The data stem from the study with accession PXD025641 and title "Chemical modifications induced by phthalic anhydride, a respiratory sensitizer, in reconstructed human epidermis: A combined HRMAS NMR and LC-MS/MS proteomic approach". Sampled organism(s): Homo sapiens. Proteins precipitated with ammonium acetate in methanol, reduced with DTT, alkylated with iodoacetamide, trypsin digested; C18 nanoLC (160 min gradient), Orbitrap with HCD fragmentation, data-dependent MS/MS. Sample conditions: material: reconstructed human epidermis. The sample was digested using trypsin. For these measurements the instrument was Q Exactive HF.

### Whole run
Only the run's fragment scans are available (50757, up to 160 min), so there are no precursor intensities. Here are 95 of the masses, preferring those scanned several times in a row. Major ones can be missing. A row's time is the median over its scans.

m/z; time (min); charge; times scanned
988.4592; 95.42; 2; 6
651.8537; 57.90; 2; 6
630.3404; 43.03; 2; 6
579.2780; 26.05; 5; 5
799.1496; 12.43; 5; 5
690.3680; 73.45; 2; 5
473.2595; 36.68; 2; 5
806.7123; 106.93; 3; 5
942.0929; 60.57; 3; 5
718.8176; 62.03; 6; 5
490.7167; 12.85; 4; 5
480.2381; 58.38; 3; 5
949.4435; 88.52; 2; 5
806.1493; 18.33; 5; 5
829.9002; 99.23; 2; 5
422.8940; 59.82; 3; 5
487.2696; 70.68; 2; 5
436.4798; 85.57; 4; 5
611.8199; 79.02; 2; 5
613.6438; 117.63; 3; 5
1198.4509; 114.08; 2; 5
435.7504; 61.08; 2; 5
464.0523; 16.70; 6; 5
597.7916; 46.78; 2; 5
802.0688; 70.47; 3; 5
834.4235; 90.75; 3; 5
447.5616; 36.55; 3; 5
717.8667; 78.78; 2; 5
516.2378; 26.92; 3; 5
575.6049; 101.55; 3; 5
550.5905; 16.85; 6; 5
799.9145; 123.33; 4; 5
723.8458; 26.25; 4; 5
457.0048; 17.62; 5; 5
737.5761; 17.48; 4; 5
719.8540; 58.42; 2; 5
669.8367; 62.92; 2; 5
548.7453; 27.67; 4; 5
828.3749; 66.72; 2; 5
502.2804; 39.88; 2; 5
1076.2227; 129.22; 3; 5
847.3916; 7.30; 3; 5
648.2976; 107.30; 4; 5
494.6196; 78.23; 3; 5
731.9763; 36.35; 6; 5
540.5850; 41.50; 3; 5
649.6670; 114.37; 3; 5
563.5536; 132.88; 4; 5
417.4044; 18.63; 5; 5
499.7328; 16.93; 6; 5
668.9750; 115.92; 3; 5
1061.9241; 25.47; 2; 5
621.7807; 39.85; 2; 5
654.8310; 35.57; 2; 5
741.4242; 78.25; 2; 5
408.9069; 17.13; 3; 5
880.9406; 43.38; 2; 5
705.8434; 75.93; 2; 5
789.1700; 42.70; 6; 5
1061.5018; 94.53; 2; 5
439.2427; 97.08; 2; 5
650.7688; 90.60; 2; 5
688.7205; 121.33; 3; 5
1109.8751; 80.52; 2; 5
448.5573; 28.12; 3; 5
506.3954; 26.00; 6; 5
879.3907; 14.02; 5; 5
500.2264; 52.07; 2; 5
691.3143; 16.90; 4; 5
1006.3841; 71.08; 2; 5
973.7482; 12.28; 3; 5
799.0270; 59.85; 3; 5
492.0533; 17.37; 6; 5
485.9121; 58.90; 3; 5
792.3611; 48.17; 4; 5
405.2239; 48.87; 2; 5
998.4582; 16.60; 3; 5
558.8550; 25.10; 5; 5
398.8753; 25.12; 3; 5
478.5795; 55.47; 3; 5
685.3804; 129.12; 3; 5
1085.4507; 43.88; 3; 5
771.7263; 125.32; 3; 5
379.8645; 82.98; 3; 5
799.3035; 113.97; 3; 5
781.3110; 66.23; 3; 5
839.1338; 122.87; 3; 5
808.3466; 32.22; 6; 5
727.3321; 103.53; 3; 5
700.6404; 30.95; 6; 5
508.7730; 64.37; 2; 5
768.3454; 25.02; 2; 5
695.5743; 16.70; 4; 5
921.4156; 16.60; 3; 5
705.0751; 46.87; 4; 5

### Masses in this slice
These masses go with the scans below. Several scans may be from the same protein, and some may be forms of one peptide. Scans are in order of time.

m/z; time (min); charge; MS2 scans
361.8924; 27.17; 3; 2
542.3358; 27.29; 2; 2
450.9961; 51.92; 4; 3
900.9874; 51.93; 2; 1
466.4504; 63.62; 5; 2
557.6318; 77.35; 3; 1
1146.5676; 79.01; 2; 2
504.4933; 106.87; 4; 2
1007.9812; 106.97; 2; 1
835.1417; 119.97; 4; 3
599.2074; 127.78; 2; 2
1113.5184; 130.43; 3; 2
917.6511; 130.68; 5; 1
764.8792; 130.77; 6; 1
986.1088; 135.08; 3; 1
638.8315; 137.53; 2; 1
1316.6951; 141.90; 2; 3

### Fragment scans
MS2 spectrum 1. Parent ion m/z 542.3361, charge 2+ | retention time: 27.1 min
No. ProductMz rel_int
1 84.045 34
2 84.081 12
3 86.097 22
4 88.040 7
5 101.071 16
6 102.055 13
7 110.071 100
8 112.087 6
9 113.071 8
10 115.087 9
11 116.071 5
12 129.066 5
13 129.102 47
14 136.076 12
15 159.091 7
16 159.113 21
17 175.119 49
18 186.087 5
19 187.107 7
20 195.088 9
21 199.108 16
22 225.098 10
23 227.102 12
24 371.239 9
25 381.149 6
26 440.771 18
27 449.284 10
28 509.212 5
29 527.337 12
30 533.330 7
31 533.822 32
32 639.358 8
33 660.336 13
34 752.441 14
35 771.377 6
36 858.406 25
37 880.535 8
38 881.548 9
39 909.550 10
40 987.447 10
Matched peaks: 175.119 [y1] | 371.239 [y3] | 527.337 [y4] | 449.284 [y7²⁺] | 187.107 [b2] | 909.550 [b8] | 639.358 [y5-NH3] | 752.441 [y6-NH3] | 880.535 [y7-NH3] | 440.771 [y7-NH3²⁺] | 159.113 [a2] | 881.548 [a8] | 533.330 [precursor-H2O²⁺] | 533.822 [precursor-NH3²⁺] | 84.045 [E-H2O immonium] | 84.081 [K-NH3 immonium] | 86.097 [L/I immonium] | 102.055 [E immonium] | 112.087 [R-NH3 immonium]
Proposed peptides:
  SVKLERPVR - 0.99
From: Protein S100-A14 (S100A14, Q9HCY8)

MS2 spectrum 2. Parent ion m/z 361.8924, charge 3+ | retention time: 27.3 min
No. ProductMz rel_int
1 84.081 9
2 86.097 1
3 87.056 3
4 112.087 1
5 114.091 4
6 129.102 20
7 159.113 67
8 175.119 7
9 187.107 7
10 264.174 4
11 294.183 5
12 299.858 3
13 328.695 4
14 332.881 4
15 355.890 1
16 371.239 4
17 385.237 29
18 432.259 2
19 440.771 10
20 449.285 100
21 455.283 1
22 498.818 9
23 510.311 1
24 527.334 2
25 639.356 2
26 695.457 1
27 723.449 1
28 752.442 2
Same neutral mass as scan 1, at another charge and at about the same time. Recurring here: that scan's b2, y1, y3 and y7²⁺.
Matched peaks: 175.119 [y1] | 371.239 [y3] | 264.174 [y4²⁺] | 328.695 [y5²⁺] | 385.237 [y6²⁺] | 449.285 [y7²⁺] | 299.858 [y7³⁺] | 498.818 [y8²⁺] | 332.881 [y8³⁺] | 187.107 [b2] | 455.283 [b8²⁺] | 510.311 [y4-NH3] | 639.356 [y5-NH3] | 752.442 [y6-NH3] | 440.771 [y7-NH3²⁺] | 159.113 [a2] | 355.890 [precursor-H2O³⁺] | 84.081 [K-NH3 immonium] | 86.097 [L/I immonium] | 112.087 [R-NH3 immonium]
Proposed peptides:
  SVKLERPVR - 0.99
From: Protein S100-A14 (S100A14, Q9HCY8)

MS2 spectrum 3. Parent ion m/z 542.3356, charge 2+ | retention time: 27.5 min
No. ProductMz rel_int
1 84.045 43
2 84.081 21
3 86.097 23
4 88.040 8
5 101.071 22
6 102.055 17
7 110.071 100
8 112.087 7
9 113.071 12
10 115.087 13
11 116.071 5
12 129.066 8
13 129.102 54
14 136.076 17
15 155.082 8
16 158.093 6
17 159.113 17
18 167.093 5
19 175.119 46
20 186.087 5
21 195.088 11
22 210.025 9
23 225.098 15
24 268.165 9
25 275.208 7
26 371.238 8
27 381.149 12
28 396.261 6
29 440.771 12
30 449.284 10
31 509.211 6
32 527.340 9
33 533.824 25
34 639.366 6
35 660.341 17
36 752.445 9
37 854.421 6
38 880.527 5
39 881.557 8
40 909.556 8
The same precursor as scan 1 and at about the same time. Shared peaks include that scan's b8, y1, y3, y4 and y7²⁺.
Matched peaks: 175.119 [y1] | 371.238 [y3] | 527.340 [y4] | 449.284 [y7²⁺] | 909.556 [b8] | 158.093 [y1-NH3] | 752.445 [y6-NH3] | 880.527 [y7-NH3] | 440.771 [y7-NH3²⁺] | 159.113 [a2] | 881.557 [a8] | 533.824 [precursor-NH3²⁺] | 84.045 [E-H2O immonium] | 84.081 [K-NH3 immonium] | 86.097 [L/I immonium] | 102.055 [E immonium] | 112.087 [R-NH3 immonium]
Proposed peptides:
  SVKLERPVR - 0.99
From: Protein S100-A14 (S100A14, Q9HCY8)

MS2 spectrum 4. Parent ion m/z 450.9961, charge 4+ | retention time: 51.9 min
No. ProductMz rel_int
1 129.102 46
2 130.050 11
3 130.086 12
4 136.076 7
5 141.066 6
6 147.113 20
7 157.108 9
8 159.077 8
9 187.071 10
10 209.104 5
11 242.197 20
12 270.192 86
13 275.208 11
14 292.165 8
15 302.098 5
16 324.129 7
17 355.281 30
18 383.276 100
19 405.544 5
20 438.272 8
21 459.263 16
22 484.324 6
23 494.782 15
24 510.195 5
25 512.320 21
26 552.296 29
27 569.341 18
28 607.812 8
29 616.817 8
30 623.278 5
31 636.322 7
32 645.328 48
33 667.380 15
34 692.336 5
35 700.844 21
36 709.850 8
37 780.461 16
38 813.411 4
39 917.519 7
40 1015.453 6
Matched peaks: 147.113 [y1] | 275.208 [y2] | 438.272 [y3] | 667.380 [y5] | 780.461 [y6] | 917.519 [y7] | 459.263 [y7²⁺] | 494.782 [y8²⁺] | 552.296 [y9²⁺] | 616.817 [y10²⁺] | 645.328 [y11²⁺] | 709.850 [y12²⁺] | 270.192 [b2] | 383.276 [b3] | 512.320 [b4] | 569.341 [b5] | 813.411 [b7] | 129.102 [y1-H2O] | 130.086 [y1-NH3] | 607.812 [y10-H2O²⁺] | 636.322 [y11-H2O²⁺] | 700.844 [y12-H2O²⁺] | 242.197 [a2] | 355.281 [a3] | 484.324 [a4] | 159.077 [EG-CO internal] | 187.071 [EG internal] | 209.104 [AH internal] | 292.165 [YK internal] | 302.098 [GED internal] | 324.129 [DAH internal] | 136.076 [Y immonium]
Proposed peptides:
  RLLEGEDAHLTQYKK - 0.99
From: Keratin, type I cytoskeletal 17 (KRT17, Q04695) (or a close relative)

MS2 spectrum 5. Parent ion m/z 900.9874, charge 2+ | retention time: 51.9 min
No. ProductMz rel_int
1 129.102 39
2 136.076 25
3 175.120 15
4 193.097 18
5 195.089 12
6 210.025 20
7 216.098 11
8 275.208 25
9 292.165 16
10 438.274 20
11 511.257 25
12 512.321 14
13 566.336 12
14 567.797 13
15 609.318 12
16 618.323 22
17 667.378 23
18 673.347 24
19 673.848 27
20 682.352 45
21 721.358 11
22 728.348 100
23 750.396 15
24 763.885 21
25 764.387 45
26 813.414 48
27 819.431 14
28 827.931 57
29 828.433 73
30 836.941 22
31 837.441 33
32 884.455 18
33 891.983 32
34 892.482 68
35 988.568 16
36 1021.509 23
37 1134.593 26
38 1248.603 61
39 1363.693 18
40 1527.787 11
The same neutral mass as scan 4, at another charge and at about the same time. The peaks in common include that scan's b4, b7, y2, y3 and y5.
Matched peaks: 275.208 [y2] | 438.274 [y3] | 566.336 [y4] | 667.378 [y5] | 988.568 [y8] | 512.321 [b4] | 813.414 [b7] | 884.455 [b8] | 1021.509 [b9] | 511.257 [b9²⁺] | 1134.593 [b10] | 567.797 [b10²⁺] | 618.323 [b11²⁺] | 1363.693 [b12] | 682.352 [b12²⁺] | 763.885 [b13²⁺] | 827.931 [b14²⁺] | 129.102 [y1-H2O] | 609.318 [b11-H2O²⁺] | 673.347 [b12-H2O²⁺] | 673.848 [b12-NH3²⁺] | 891.983 [precursor-H2O²⁺] | 892.482 [precursor-NH3²⁺] | 292.165 [YK internal] | 136.076 [Y immonium] | 828.433 [b14²⁺ M+1]
Proposed peptides:
  RLLEGEDAHLTQYKK - 0.99
From: Keratin, type I cytoskeletal 17 (KRT17, Q04695) (or a close relative)

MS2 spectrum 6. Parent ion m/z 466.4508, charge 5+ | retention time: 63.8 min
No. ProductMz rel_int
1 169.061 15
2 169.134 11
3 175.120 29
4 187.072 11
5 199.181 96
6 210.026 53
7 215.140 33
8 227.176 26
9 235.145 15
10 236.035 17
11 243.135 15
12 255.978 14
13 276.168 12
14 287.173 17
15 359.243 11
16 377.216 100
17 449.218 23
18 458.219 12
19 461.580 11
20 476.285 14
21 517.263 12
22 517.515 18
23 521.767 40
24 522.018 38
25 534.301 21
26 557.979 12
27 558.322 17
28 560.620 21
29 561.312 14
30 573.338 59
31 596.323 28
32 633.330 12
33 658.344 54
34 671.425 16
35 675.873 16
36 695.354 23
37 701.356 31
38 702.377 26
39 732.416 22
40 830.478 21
Matched peaks: 175.120 [y1] | 276.168 [y2] | 377.216 [y3] | 476.285 [y4] | 573.338 [y5] | 287.173 [y5²⁺] | 702.377 [y6] | 830.478 [y7] | 675.873 [y11²⁺] | 732.416 [y12²⁺] | 534.301 [y13³⁺] | 557.979 [y14³⁺] | 596.323 [y15³⁺] | 658.344 [y17³⁺] | 701.356 [y18³⁺] | 227.176 [b2] | 199.181 [a2] | 169.061 [EG-H2O internal] | 187.072 [EG internal] | 215.140 [LT internal] | 243.135 [LE internal]
Proposed peptides:
  LLEGEDAHLTQYKKEPVTTR - 0.99
From: Keratin, type I cytoskeletal 17 (KRT17, Q04695) (or a close relative)

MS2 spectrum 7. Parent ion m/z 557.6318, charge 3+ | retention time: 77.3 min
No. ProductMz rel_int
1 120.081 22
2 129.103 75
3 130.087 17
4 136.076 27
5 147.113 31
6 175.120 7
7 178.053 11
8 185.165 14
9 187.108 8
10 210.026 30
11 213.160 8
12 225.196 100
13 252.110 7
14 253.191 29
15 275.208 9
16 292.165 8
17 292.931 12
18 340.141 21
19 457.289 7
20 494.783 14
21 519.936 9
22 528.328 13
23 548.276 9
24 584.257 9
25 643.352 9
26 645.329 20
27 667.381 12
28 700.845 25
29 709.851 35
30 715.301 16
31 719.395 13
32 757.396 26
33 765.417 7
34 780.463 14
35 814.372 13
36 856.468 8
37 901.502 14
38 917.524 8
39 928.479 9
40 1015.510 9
Relative to scan 4, the neutral mass is about 130.08 Da lighter. The peaks in common include scan 4's y1, y2, y5, y6, y7, y8²⁺, y11²⁺ and y12²⁺. Moved by the same mass: scan 4's b3 to 253.191 (b2 here).
Matched peaks: 147.113 [y1] | 275.208 [y2] | 667.381 [y5] | 780.463 [y6] | 917.524 [y7] | 494.783 [y8²⁺] | 645.329 [y11²⁺] | 709.851 [y12²⁺] | 253.191 [b2] | 129.103 [y1-H2O] | 130.087 [y1-NH3] | 700.845 [y12-H2O²⁺] | 225.196 [a2] | 292.165 [YK internal] | 136.076 [Y immonium]
Proposed peptides:
  [Delta:H(2)C(2)]-LLEGEDAHLTQYKK - 0.85
From: Keratin, type I cytoskeletal 17 (KRT17, Q04695) (or a close relative)

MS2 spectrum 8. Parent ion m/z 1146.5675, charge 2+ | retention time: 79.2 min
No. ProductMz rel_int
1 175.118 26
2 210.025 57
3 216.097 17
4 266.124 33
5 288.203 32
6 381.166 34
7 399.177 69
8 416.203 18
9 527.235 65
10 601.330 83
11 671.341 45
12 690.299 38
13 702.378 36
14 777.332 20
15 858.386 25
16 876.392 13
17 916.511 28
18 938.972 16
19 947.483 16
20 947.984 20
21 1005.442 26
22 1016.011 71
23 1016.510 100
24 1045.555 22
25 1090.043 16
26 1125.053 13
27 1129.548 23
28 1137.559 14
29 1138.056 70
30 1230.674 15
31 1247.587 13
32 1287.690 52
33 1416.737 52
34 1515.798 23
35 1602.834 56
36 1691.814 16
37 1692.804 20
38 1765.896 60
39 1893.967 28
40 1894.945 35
Matched peaks: 175.118 [y1] | 288.203 [y2] | 601.330 [y5] | 702.378 [y6] | 916.511 [y8] | 1045.555 [y9] | 1230.674 [y11] | 1287.690 [y12] | 1416.737 [y13] | 1515.798 [y14] | 1602.834 [y15] | 1765.896 [y16] | 1893.967 [y17] | 947.483 [y17²⁺] | 1016.011 [y18²⁺] | 399.177 [b3] | 527.235 [b4] | 690.299 [b5] | 777.332 [b6] | 876.392 [b7] | 1005.442 [b8] | 1247.587 [b11] | 1691.814 [b15] | 938.972 [y17-NH3²⁺] | 381.166 [b3-H2O] | 858.386 [b7-H2O] | 1137.559 [precursor-H2O²⁺] | 1138.056 [precursor-NH3²⁺] | 266.124 [HQ internal] | 947.984 [y17²⁺ M+1] | 1016.510 [y18²⁺ M+1] | 1692.804 [b15 M+1]
Proposed peptides:
  NFHQYSVEGGKETLTPSELR - 0.99
From: Protein S100-A14 (S100A14, Q9HCY8)

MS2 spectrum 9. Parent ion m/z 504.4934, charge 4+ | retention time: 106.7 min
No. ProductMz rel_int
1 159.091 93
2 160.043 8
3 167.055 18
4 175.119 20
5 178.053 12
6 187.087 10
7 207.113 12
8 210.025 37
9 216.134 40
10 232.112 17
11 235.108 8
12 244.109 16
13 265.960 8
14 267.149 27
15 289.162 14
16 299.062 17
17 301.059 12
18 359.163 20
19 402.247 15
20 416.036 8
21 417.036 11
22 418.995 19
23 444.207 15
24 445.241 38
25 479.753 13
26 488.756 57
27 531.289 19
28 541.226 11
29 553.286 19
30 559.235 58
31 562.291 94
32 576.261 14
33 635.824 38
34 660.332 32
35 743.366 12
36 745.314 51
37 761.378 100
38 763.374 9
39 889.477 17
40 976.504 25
Matched peaks: 175.119 [y1] | 289.162 [y2] | 402.247 [y3] | 531.289 [y4] | 660.332 [y5] | 761.378 [y6] | 889.477 [y7] | 445.241 [y7²⁺] | 976.504 [y8] | 488.756 [y8²⁺] | 562.291 [y9²⁺] | 635.824 [y10²⁺] | 444.207 [b4] | 559.235 [b5] | 745.314 [b6] | 743.366 [y6-H2O] | 479.753 [y8-H2O²⁺] | 553.286 [y9-H2O²⁺] | 541.226 [b5-H2O] | 216.134 [a2] | 207.113 [FS-CO internal] | 235.108 [FS internal] | 159.091 [W immonium]
Proposed peptides:
  KDAEDWFFSKTEELNR - 0.99
From: Keratin, type I cytoskeletal 17 (KRT17, Q04695) (or a close relative)

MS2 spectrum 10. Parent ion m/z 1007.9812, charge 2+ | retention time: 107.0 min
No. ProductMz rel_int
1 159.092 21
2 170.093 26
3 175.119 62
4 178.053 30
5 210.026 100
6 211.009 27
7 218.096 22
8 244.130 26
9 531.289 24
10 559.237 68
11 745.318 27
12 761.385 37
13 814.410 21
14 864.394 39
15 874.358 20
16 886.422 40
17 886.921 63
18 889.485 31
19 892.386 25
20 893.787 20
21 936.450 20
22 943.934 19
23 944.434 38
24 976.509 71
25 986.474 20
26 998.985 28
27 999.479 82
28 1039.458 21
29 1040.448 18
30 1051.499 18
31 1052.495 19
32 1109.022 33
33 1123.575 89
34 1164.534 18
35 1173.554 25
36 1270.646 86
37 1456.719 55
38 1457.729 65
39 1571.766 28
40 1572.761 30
Same neutral mass as scan 9, at another charge and at about the same time. Shared peaks include that scan's b5, b6, y1, y4, y6, y7 and y8.
Matched peaks: 175.119 [y1] | 531.289 [y4] | 761.385 [y6] | 889.485 [y7] | 976.509 [y8] | 1123.575 [y9] | 1270.646 [y10] | 1456.719 [y11] | 1571.766 [y12] | 886.422 [y14²⁺] | 943.934 [y15²⁺] | 244.130 [b2] | 559.237 [b5] | 745.318 [b6] | 892.386 [b7] | 1039.458 [b8] | 864.394 [a7] | 998.985 [precursor-H2O²⁺] | 159.092 [W immonium] | 886.921 [y14²⁺ M+1] | 944.434 [y15²⁺ M+1] | 1457.729 [y11 M+1] | 1572.761 [y12 M+1]
Proposed peptides:
  KDAEDWFFSKTEELNR - 0.99
From: Keratin, type I cytoskeletal 17 (KRT17, Q04695) (or a close relative)

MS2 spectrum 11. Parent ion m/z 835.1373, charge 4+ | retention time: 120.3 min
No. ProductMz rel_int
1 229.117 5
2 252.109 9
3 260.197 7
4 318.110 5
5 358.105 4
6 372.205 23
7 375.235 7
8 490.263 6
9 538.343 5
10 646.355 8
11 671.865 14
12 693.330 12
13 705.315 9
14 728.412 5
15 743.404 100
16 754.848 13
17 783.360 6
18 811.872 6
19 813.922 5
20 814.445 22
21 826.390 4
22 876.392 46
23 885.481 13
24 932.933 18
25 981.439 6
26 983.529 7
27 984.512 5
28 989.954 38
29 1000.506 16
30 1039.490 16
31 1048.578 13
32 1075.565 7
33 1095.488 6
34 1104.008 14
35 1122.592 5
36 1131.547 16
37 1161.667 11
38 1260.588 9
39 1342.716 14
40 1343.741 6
Matched peaks: 375.235 [y3] | 490.263 [y4] | 646.355 [y6] | 743.404 [y7] | 372.205 [y7²⁺] | 814.445 [y8] | 885.481 [y9] | 1000.506 [y10] | 1131.547 [y11] | 1260.588 [y12] | 252.109 [b2] | 705.315 [b12²⁺] | 754.848 [b13²⁺] | 783.360 [b14²⁺] | 811.872 [b15²⁺] | 876.392 [b16²⁺] | 932.933 [b17²⁺] | 989.954 [b18²⁺] | 1039.490 [b19²⁺] | 693.330 [b19³⁺] | 1104.008 [b20²⁺] | 981.439 [b18-NH3²⁺] | 1095.488 [b20-NH3²⁺] | 229.117 [VE internal] | 318.110 [MDA internal]
Proposed peptides:
  NHEEEMNALRGQVGGEINVEMDAAPGVDLSR - 0.90
From: Keratin, type I cytoskeletal 17 (KRT17, Q04695) (or a close relative)

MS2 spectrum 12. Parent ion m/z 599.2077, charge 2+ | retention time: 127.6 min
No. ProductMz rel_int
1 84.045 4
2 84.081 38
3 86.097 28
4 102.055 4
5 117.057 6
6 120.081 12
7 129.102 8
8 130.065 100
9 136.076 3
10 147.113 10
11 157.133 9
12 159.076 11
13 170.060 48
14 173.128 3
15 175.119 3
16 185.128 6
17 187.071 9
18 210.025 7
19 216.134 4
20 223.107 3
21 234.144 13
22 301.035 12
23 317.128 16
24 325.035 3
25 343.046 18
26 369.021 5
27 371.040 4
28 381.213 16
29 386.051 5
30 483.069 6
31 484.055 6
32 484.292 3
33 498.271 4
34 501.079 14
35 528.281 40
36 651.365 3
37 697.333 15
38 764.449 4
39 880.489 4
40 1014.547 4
Matched peaks: 147.113 [y1] | 234.144 [y2] | 381.213 [y3] | 528.281 [y4] | 187.071 [b2] | 369.021 [b3] | 484.055 [b4] | 129.102 [y1-H2O] | 216.134 [y2-H2O] | 697.333 [y5-NH3] | 159.076 [a2] | 84.081 [K-NH3 immonium] | 120.081 [F immonium]
Proposed peptides:
  DAEDWFFSK with an iron(III) ion in place of three protons (+52.911 Da); the site is not settled - 0.90
From: Keratin, type I cytoskeletal 17 (KRT17, Q04695) (or a close relative)

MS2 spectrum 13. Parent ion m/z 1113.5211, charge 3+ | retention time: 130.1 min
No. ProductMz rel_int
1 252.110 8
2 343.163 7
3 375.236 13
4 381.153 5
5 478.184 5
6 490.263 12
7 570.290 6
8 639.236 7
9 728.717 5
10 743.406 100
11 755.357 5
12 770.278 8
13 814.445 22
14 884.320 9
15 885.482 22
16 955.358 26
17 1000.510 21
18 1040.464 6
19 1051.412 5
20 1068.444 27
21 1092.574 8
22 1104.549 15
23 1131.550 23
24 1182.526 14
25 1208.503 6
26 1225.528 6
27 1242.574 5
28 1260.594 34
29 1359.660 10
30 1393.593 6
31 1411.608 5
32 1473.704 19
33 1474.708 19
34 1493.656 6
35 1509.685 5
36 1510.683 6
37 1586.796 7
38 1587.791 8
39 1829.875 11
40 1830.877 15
Against scan 11, the neutral mass is about 1.02 Da heavier. Shared peaks include scan 11's y3, y4, y7, y8, y9, y10, y11 and y12.
Matched peaks: 375.236 [y3] | 490.263 [y4] | 743.406 [y7] | 814.445 [y8] | 885.482 [y9] | 1000.510 [y10] | 1131.550 [y11] | 1260.594 [y12] | 1359.660 [y13] | 1473.704 [y14] | 1586.796 [y15] | 1829.875 [y18] | 252.110 [b2] | 381.153 [b3] | 639.236 [b5] | 770.278 [b6] | 884.320 [b7] | 955.358 [b8] | 478.184 [b8²⁺] | 1068.444 [b9] | 1225.528 [b10] | 1509.685 [b13] | 1242.574 [y12-H2O] | 1051.412 [b9-NH3] | 1208.503 [b10-NH3] | 1393.593 [b12-NH3] | 343.163 [NVE internal] | 1474.708 [y14 M+1] | 1510.683 [b13 M+1] | 1587.791 [y15 M+1] | 1830.877 [y18 M+1]
Proposed peptides:
  NHEEEMNALR[Deamidated]GQVGGEINVEMDAAPGVDLSR - 0.90
From: Keratin, type I cytoskeletal 17 (KRT17, Q04695) (or a close relative)

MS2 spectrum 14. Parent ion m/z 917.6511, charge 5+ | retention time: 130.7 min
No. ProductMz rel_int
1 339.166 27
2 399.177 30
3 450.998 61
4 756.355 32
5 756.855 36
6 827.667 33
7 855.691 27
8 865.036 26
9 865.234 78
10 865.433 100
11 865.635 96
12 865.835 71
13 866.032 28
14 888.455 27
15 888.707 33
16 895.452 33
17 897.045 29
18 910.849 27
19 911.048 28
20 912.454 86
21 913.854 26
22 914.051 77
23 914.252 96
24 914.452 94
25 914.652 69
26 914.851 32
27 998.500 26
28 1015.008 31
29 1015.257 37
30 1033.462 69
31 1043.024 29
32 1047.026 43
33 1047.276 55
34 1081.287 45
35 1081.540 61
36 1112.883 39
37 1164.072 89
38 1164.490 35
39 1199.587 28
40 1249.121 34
Matched peaks: 1033.462 [y9] | 1164.490 [y10] | 756.355 [y13²⁺] | 865.036 [y38⁵⁺] | 399.177 [b3] | 913.854 [precursor-NH3⁵⁺] | 756.855 [y13²⁺ M+1] | 865.234 [y38⁵⁺ M+1] | 865.433 [y38⁵⁺ M+2] | 865.635 [y38⁵⁺ M+3] | 914.051 [precursor-NH3⁵⁺ M+1] | 914.252 [precursor-NH3⁵⁺ M+2] | 914.452 [precursor-NH3⁵⁺ M+3]
Proposed peptides:
  NFHQYSVEGGKETLTPSELRDLVTQQLPHLMPSNC[Carbamidomethyl]GLEEK picked at isotope +2 - 0.30
  NFHQYSVEGGKETLTPSELRDLVTQQ[Deamidated]LPHLMPSNC[Carbamidomethyl]GLEEK picked at isotope +1 - 0.10
  NFHQ[Deamidated]YSVEGGKETLTPSELRDLVTQQLPHLMPSNC[Carbamidomethyl]GLEEK picked at isotope +1 - 0.10
  NFHQYSVEGGKETLTPSELRDLVTQ[Deamidated]QLPHLMPSNC[Carbamidomethyl]GLEEK picked at isotope +1 - 0.10
The extra dalton could be deamidation or an isotope peak.
From: Protein S100-A14 (S100A14, Q9HCY8), if the peptide is right

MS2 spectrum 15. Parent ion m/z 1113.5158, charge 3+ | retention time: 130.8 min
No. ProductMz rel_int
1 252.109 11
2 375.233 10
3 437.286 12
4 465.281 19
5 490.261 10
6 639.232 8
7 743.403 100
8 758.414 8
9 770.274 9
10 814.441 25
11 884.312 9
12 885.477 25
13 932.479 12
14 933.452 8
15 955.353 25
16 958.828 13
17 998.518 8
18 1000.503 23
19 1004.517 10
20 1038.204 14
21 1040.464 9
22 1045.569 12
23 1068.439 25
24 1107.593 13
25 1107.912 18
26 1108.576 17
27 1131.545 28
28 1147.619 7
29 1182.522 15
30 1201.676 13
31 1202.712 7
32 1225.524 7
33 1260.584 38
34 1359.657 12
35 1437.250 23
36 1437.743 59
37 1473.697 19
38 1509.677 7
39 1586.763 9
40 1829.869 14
Same precursor as scan 13. Recurring here: that scan's y8, y9, y10, y11, y12, y13, y14 and y18.
Matched peaks: 375.233 [y3] | 490.261 [y4] | 743.403 [y7] | 814.441 [y8] | 885.477 [y9] | 1000.503 [y10] | 1131.545 [y11] | 1260.584 [y12] | 1359.657 [y13] | 1473.697 [y14] | 1829.869 [y18] | 252.109 [b2] | 639.232 [b5] | 770.274 [b6] | 884.312 [b7] | 955.353 [b8] | 1068.439 [b9] | 1225.524 [b10] | 1509.677 [b13]
Proposed peptides:
  NHEEEMNALR[Deamidated]GQVGGEINVEMDAAPGVDLSR - 0.90
From: Keratin, type I cytoskeletal 17 (KRT17, Q04695) (or a close relative)

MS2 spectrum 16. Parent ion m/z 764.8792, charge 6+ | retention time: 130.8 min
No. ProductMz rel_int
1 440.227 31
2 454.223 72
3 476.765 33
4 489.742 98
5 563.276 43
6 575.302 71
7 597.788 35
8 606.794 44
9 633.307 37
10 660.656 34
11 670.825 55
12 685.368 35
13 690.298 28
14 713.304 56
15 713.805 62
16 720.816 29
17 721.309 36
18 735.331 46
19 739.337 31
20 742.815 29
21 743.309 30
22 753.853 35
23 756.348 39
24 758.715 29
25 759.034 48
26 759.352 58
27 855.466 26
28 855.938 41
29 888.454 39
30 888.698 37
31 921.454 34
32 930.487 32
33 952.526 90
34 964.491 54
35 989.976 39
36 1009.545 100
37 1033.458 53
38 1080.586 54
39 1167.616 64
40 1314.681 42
Matched peaks: 575.302 [y5] | 735.331 [y6] | 1033.458 [y9] | 756.348 [y13²⁺] | 964.491 [y25³⁺] | 690.298 [b5] | 739.337 [b13²⁺] | 758.715 [b20³⁺]
Proposed peptides:
  NFHQYSVEGGKETLTPSELRDLVTQQLPHLMPSNC[Carbamidomethyl]GLEEK picked at isotope +2 - 0.55
From: Protein S100-A14 (S100A14, Q9HCY8), if the peptide is right

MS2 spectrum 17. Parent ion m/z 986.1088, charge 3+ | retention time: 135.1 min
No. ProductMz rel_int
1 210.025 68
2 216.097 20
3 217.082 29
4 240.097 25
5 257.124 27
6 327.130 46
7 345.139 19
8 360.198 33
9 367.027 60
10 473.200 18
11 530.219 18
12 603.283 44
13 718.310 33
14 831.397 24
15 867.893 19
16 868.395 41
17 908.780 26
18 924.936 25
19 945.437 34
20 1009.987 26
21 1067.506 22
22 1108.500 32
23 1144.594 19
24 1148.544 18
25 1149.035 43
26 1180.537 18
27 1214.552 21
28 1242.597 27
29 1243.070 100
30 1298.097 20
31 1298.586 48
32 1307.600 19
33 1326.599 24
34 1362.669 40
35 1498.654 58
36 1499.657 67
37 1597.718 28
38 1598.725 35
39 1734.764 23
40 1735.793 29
Matched peaks: 360.198 [y3] | 603.283 [y5] | 718.310 [y6] | 831.397 [y7] | 945.437 [y8] | 1108.500 [y9] | 1326.599 [y11] | 1498.654 [y13] | 1597.718 [y14] | 1734.764 [y15] | 867.893 [y15²⁺] | 1148.544 [y20²⁺] | 217.082 [b2] | 345.139 [b3] | 473.200 [b4] | 530.219 [b5] | 327.130 [b3-H2O] | 1499.657 [y13 M+1] | 1598.725 [y14 M+1]
Proposed peptides:
  DTQQGMYDAVLHVGDFAYNLDQDNAR - 0.99
From: Acid phosphatase type 7 (ACP7, Q6ZNF0)

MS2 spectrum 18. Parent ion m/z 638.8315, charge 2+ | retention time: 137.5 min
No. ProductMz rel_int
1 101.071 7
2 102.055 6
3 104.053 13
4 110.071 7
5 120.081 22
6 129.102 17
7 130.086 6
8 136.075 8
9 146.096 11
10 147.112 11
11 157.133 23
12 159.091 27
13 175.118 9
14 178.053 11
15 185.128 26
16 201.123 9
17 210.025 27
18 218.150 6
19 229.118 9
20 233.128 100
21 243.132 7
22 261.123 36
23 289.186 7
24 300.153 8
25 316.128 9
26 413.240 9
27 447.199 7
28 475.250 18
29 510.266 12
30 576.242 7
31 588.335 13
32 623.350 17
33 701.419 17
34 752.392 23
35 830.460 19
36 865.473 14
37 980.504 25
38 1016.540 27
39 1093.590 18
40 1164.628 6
Matched peaks: 147.112 [y1] | 218.150 [y2] | 289.186 [y3] | 475.250 [y5] | 588.335 [y6] | 701.419 [y7] | 830.460 [y8] | 1016.540 [y9] | 261.123 [b2] | 447.199 [b3] | 576.242 [b4] | 129.102 [y1-H2O] | 130.086 [y1-NH3] | 201.123 [y2-NH3] | 233.128 [a2] | 243.132 [EL internal] | 300.153 [IGE internal] | 316.128 [WE internal] | 413.240 [ELIG internal] | 102.055 [E immonium] | 120.081 [F immonium] | 159.091 [W immonium]
Proposed peptides:
  [Delta:H(2)C(2)]-SFWELIGEAAK - 0.80
From: Protein S100-A14 (S100A14, Q9HCY8), if the peptide is right

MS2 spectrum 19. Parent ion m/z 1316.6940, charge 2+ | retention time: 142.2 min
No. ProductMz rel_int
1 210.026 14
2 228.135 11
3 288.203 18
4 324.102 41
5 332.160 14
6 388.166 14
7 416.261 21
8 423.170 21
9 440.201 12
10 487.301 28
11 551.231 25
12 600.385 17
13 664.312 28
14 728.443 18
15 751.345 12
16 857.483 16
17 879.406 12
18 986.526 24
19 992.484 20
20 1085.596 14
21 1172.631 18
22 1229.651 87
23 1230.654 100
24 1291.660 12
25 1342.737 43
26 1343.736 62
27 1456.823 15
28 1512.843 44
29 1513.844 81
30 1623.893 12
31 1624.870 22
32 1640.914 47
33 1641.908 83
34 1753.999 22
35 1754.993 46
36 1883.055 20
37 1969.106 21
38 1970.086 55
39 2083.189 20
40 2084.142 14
Matched peaks: 288.203 [y2] | 416.261 [y3] | 487.301 [y4] | 600.385 [y5] | 728.443 [y6] | 857.483 [y7] | 986.526 [y8] | 1085.596 [y9] | 1172.631 [y10] | 1229.651 [y11] | 1342.737 [y12] | 1512.843 [y14] | 1640.914 [y15] | 1753.999 [y16] | 324.102 [b2] | 423.170 [b3] | 551.231 [b4] | 664.312 [b5] | 751.345 [b6] | 879.406 [b7] | 992.484 [b8] | 228.135 [VQ internal] | 388.166 [C[Carbamidomethyl]VQ internal] | 1230.654 [y11 M+1] | 1343.736 [y12 M+1] | 1513.844 [y14 M+1] | 1641.908 [y15 M+1] | 1754.993 [y16 M+1]
Proposed peptides:
  YC[Carbamidomethyl]VQLSQIQGLIGSVEEQLAQLR - 0.99
From: Keratin, type I cytoskeletal 17 (KRT17, Q04695) (or a close relative)

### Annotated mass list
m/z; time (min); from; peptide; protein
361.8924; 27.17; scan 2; SVKLERPVR; S100A14
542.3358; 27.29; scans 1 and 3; SVKLERPVR; S100A14
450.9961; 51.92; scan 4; RLLEGEDAHLTQYKK; KRT17 (or a close relative)
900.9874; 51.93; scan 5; RLLEGEDAHLTQYKK; KRT17 (or a close relative)
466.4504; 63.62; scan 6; LLEGEDAHLTQYKKEPVTTR; KRT17 (or a close relative)
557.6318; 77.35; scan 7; [Delta:H(2)C(2)]-LLEGEDAHLTQYKK; KRT17 (or a close relative)
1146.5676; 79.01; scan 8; NFHQYSVEGGKETLTPSELR; S100A14
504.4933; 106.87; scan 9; KDAEDWFFSKTEELNR; KRT17 (or a close relative)
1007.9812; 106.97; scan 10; KDAEDWFFSKTEELNR; KRT17 (or a close relative)
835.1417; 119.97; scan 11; NHEEEMNALRGQVGGEINVEMDAAPGVDLSR; KRT17 (or a close relative)
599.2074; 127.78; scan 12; DAEDWFFSK and an iron(III) ion in place of three protons (+52.911 Da), position not fixed by the fragments; KRT17 (or a close relative)
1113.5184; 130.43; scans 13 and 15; NHEEEMNALR[Deamidated]GQVGGEINVEMDAAPGVDLSR; KRT17 (or a close relative)
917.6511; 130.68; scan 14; NFHQYSVEGGKETLTPSELRDLVTQQLPHLMPSNC[Carbamidomethyl]GLEEK picked at isotope +2 (only a guess); S100A14, if the peptide is right
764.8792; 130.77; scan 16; NFHQYSVEGGKETLTPSELRDLVTQQLPHLMPSNC[Carbamidomethyl]GLEEK picked at isotope +2 (uncertain); S100A14, if the peptide is right
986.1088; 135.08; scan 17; DTQQGMYDAVLHVGDFAYNLDQDNAR; ACP7
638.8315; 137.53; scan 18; [Delta:H(2)C(2)]-SFWELIGEAAK (uncertain); S100A14, if the peptide is right
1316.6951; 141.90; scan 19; YC[Carbamidomethyl]VQLSQIQGLIGSVEEQLAQLR; KRT17 (or a close relative)

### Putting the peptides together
- Scans 1, 2, 3 and 8: 2 peptides of Protein S100-A14 (S100A14, Q9HCY8). These scans cover residues 28-47 and 94-102 of its 104 residues. Scans 14, 16 and 18 may belong here too.
- Scans 4, 5, 6, 7, 9, 10, 11, 12, 13, 15 and 19: 7 peptides of Keratin, type I cytoskeletal 17 (KRT17, Q04695). These scans cover residues 221-251, 269-284, 335-357 and 386-406 of its 432 residues.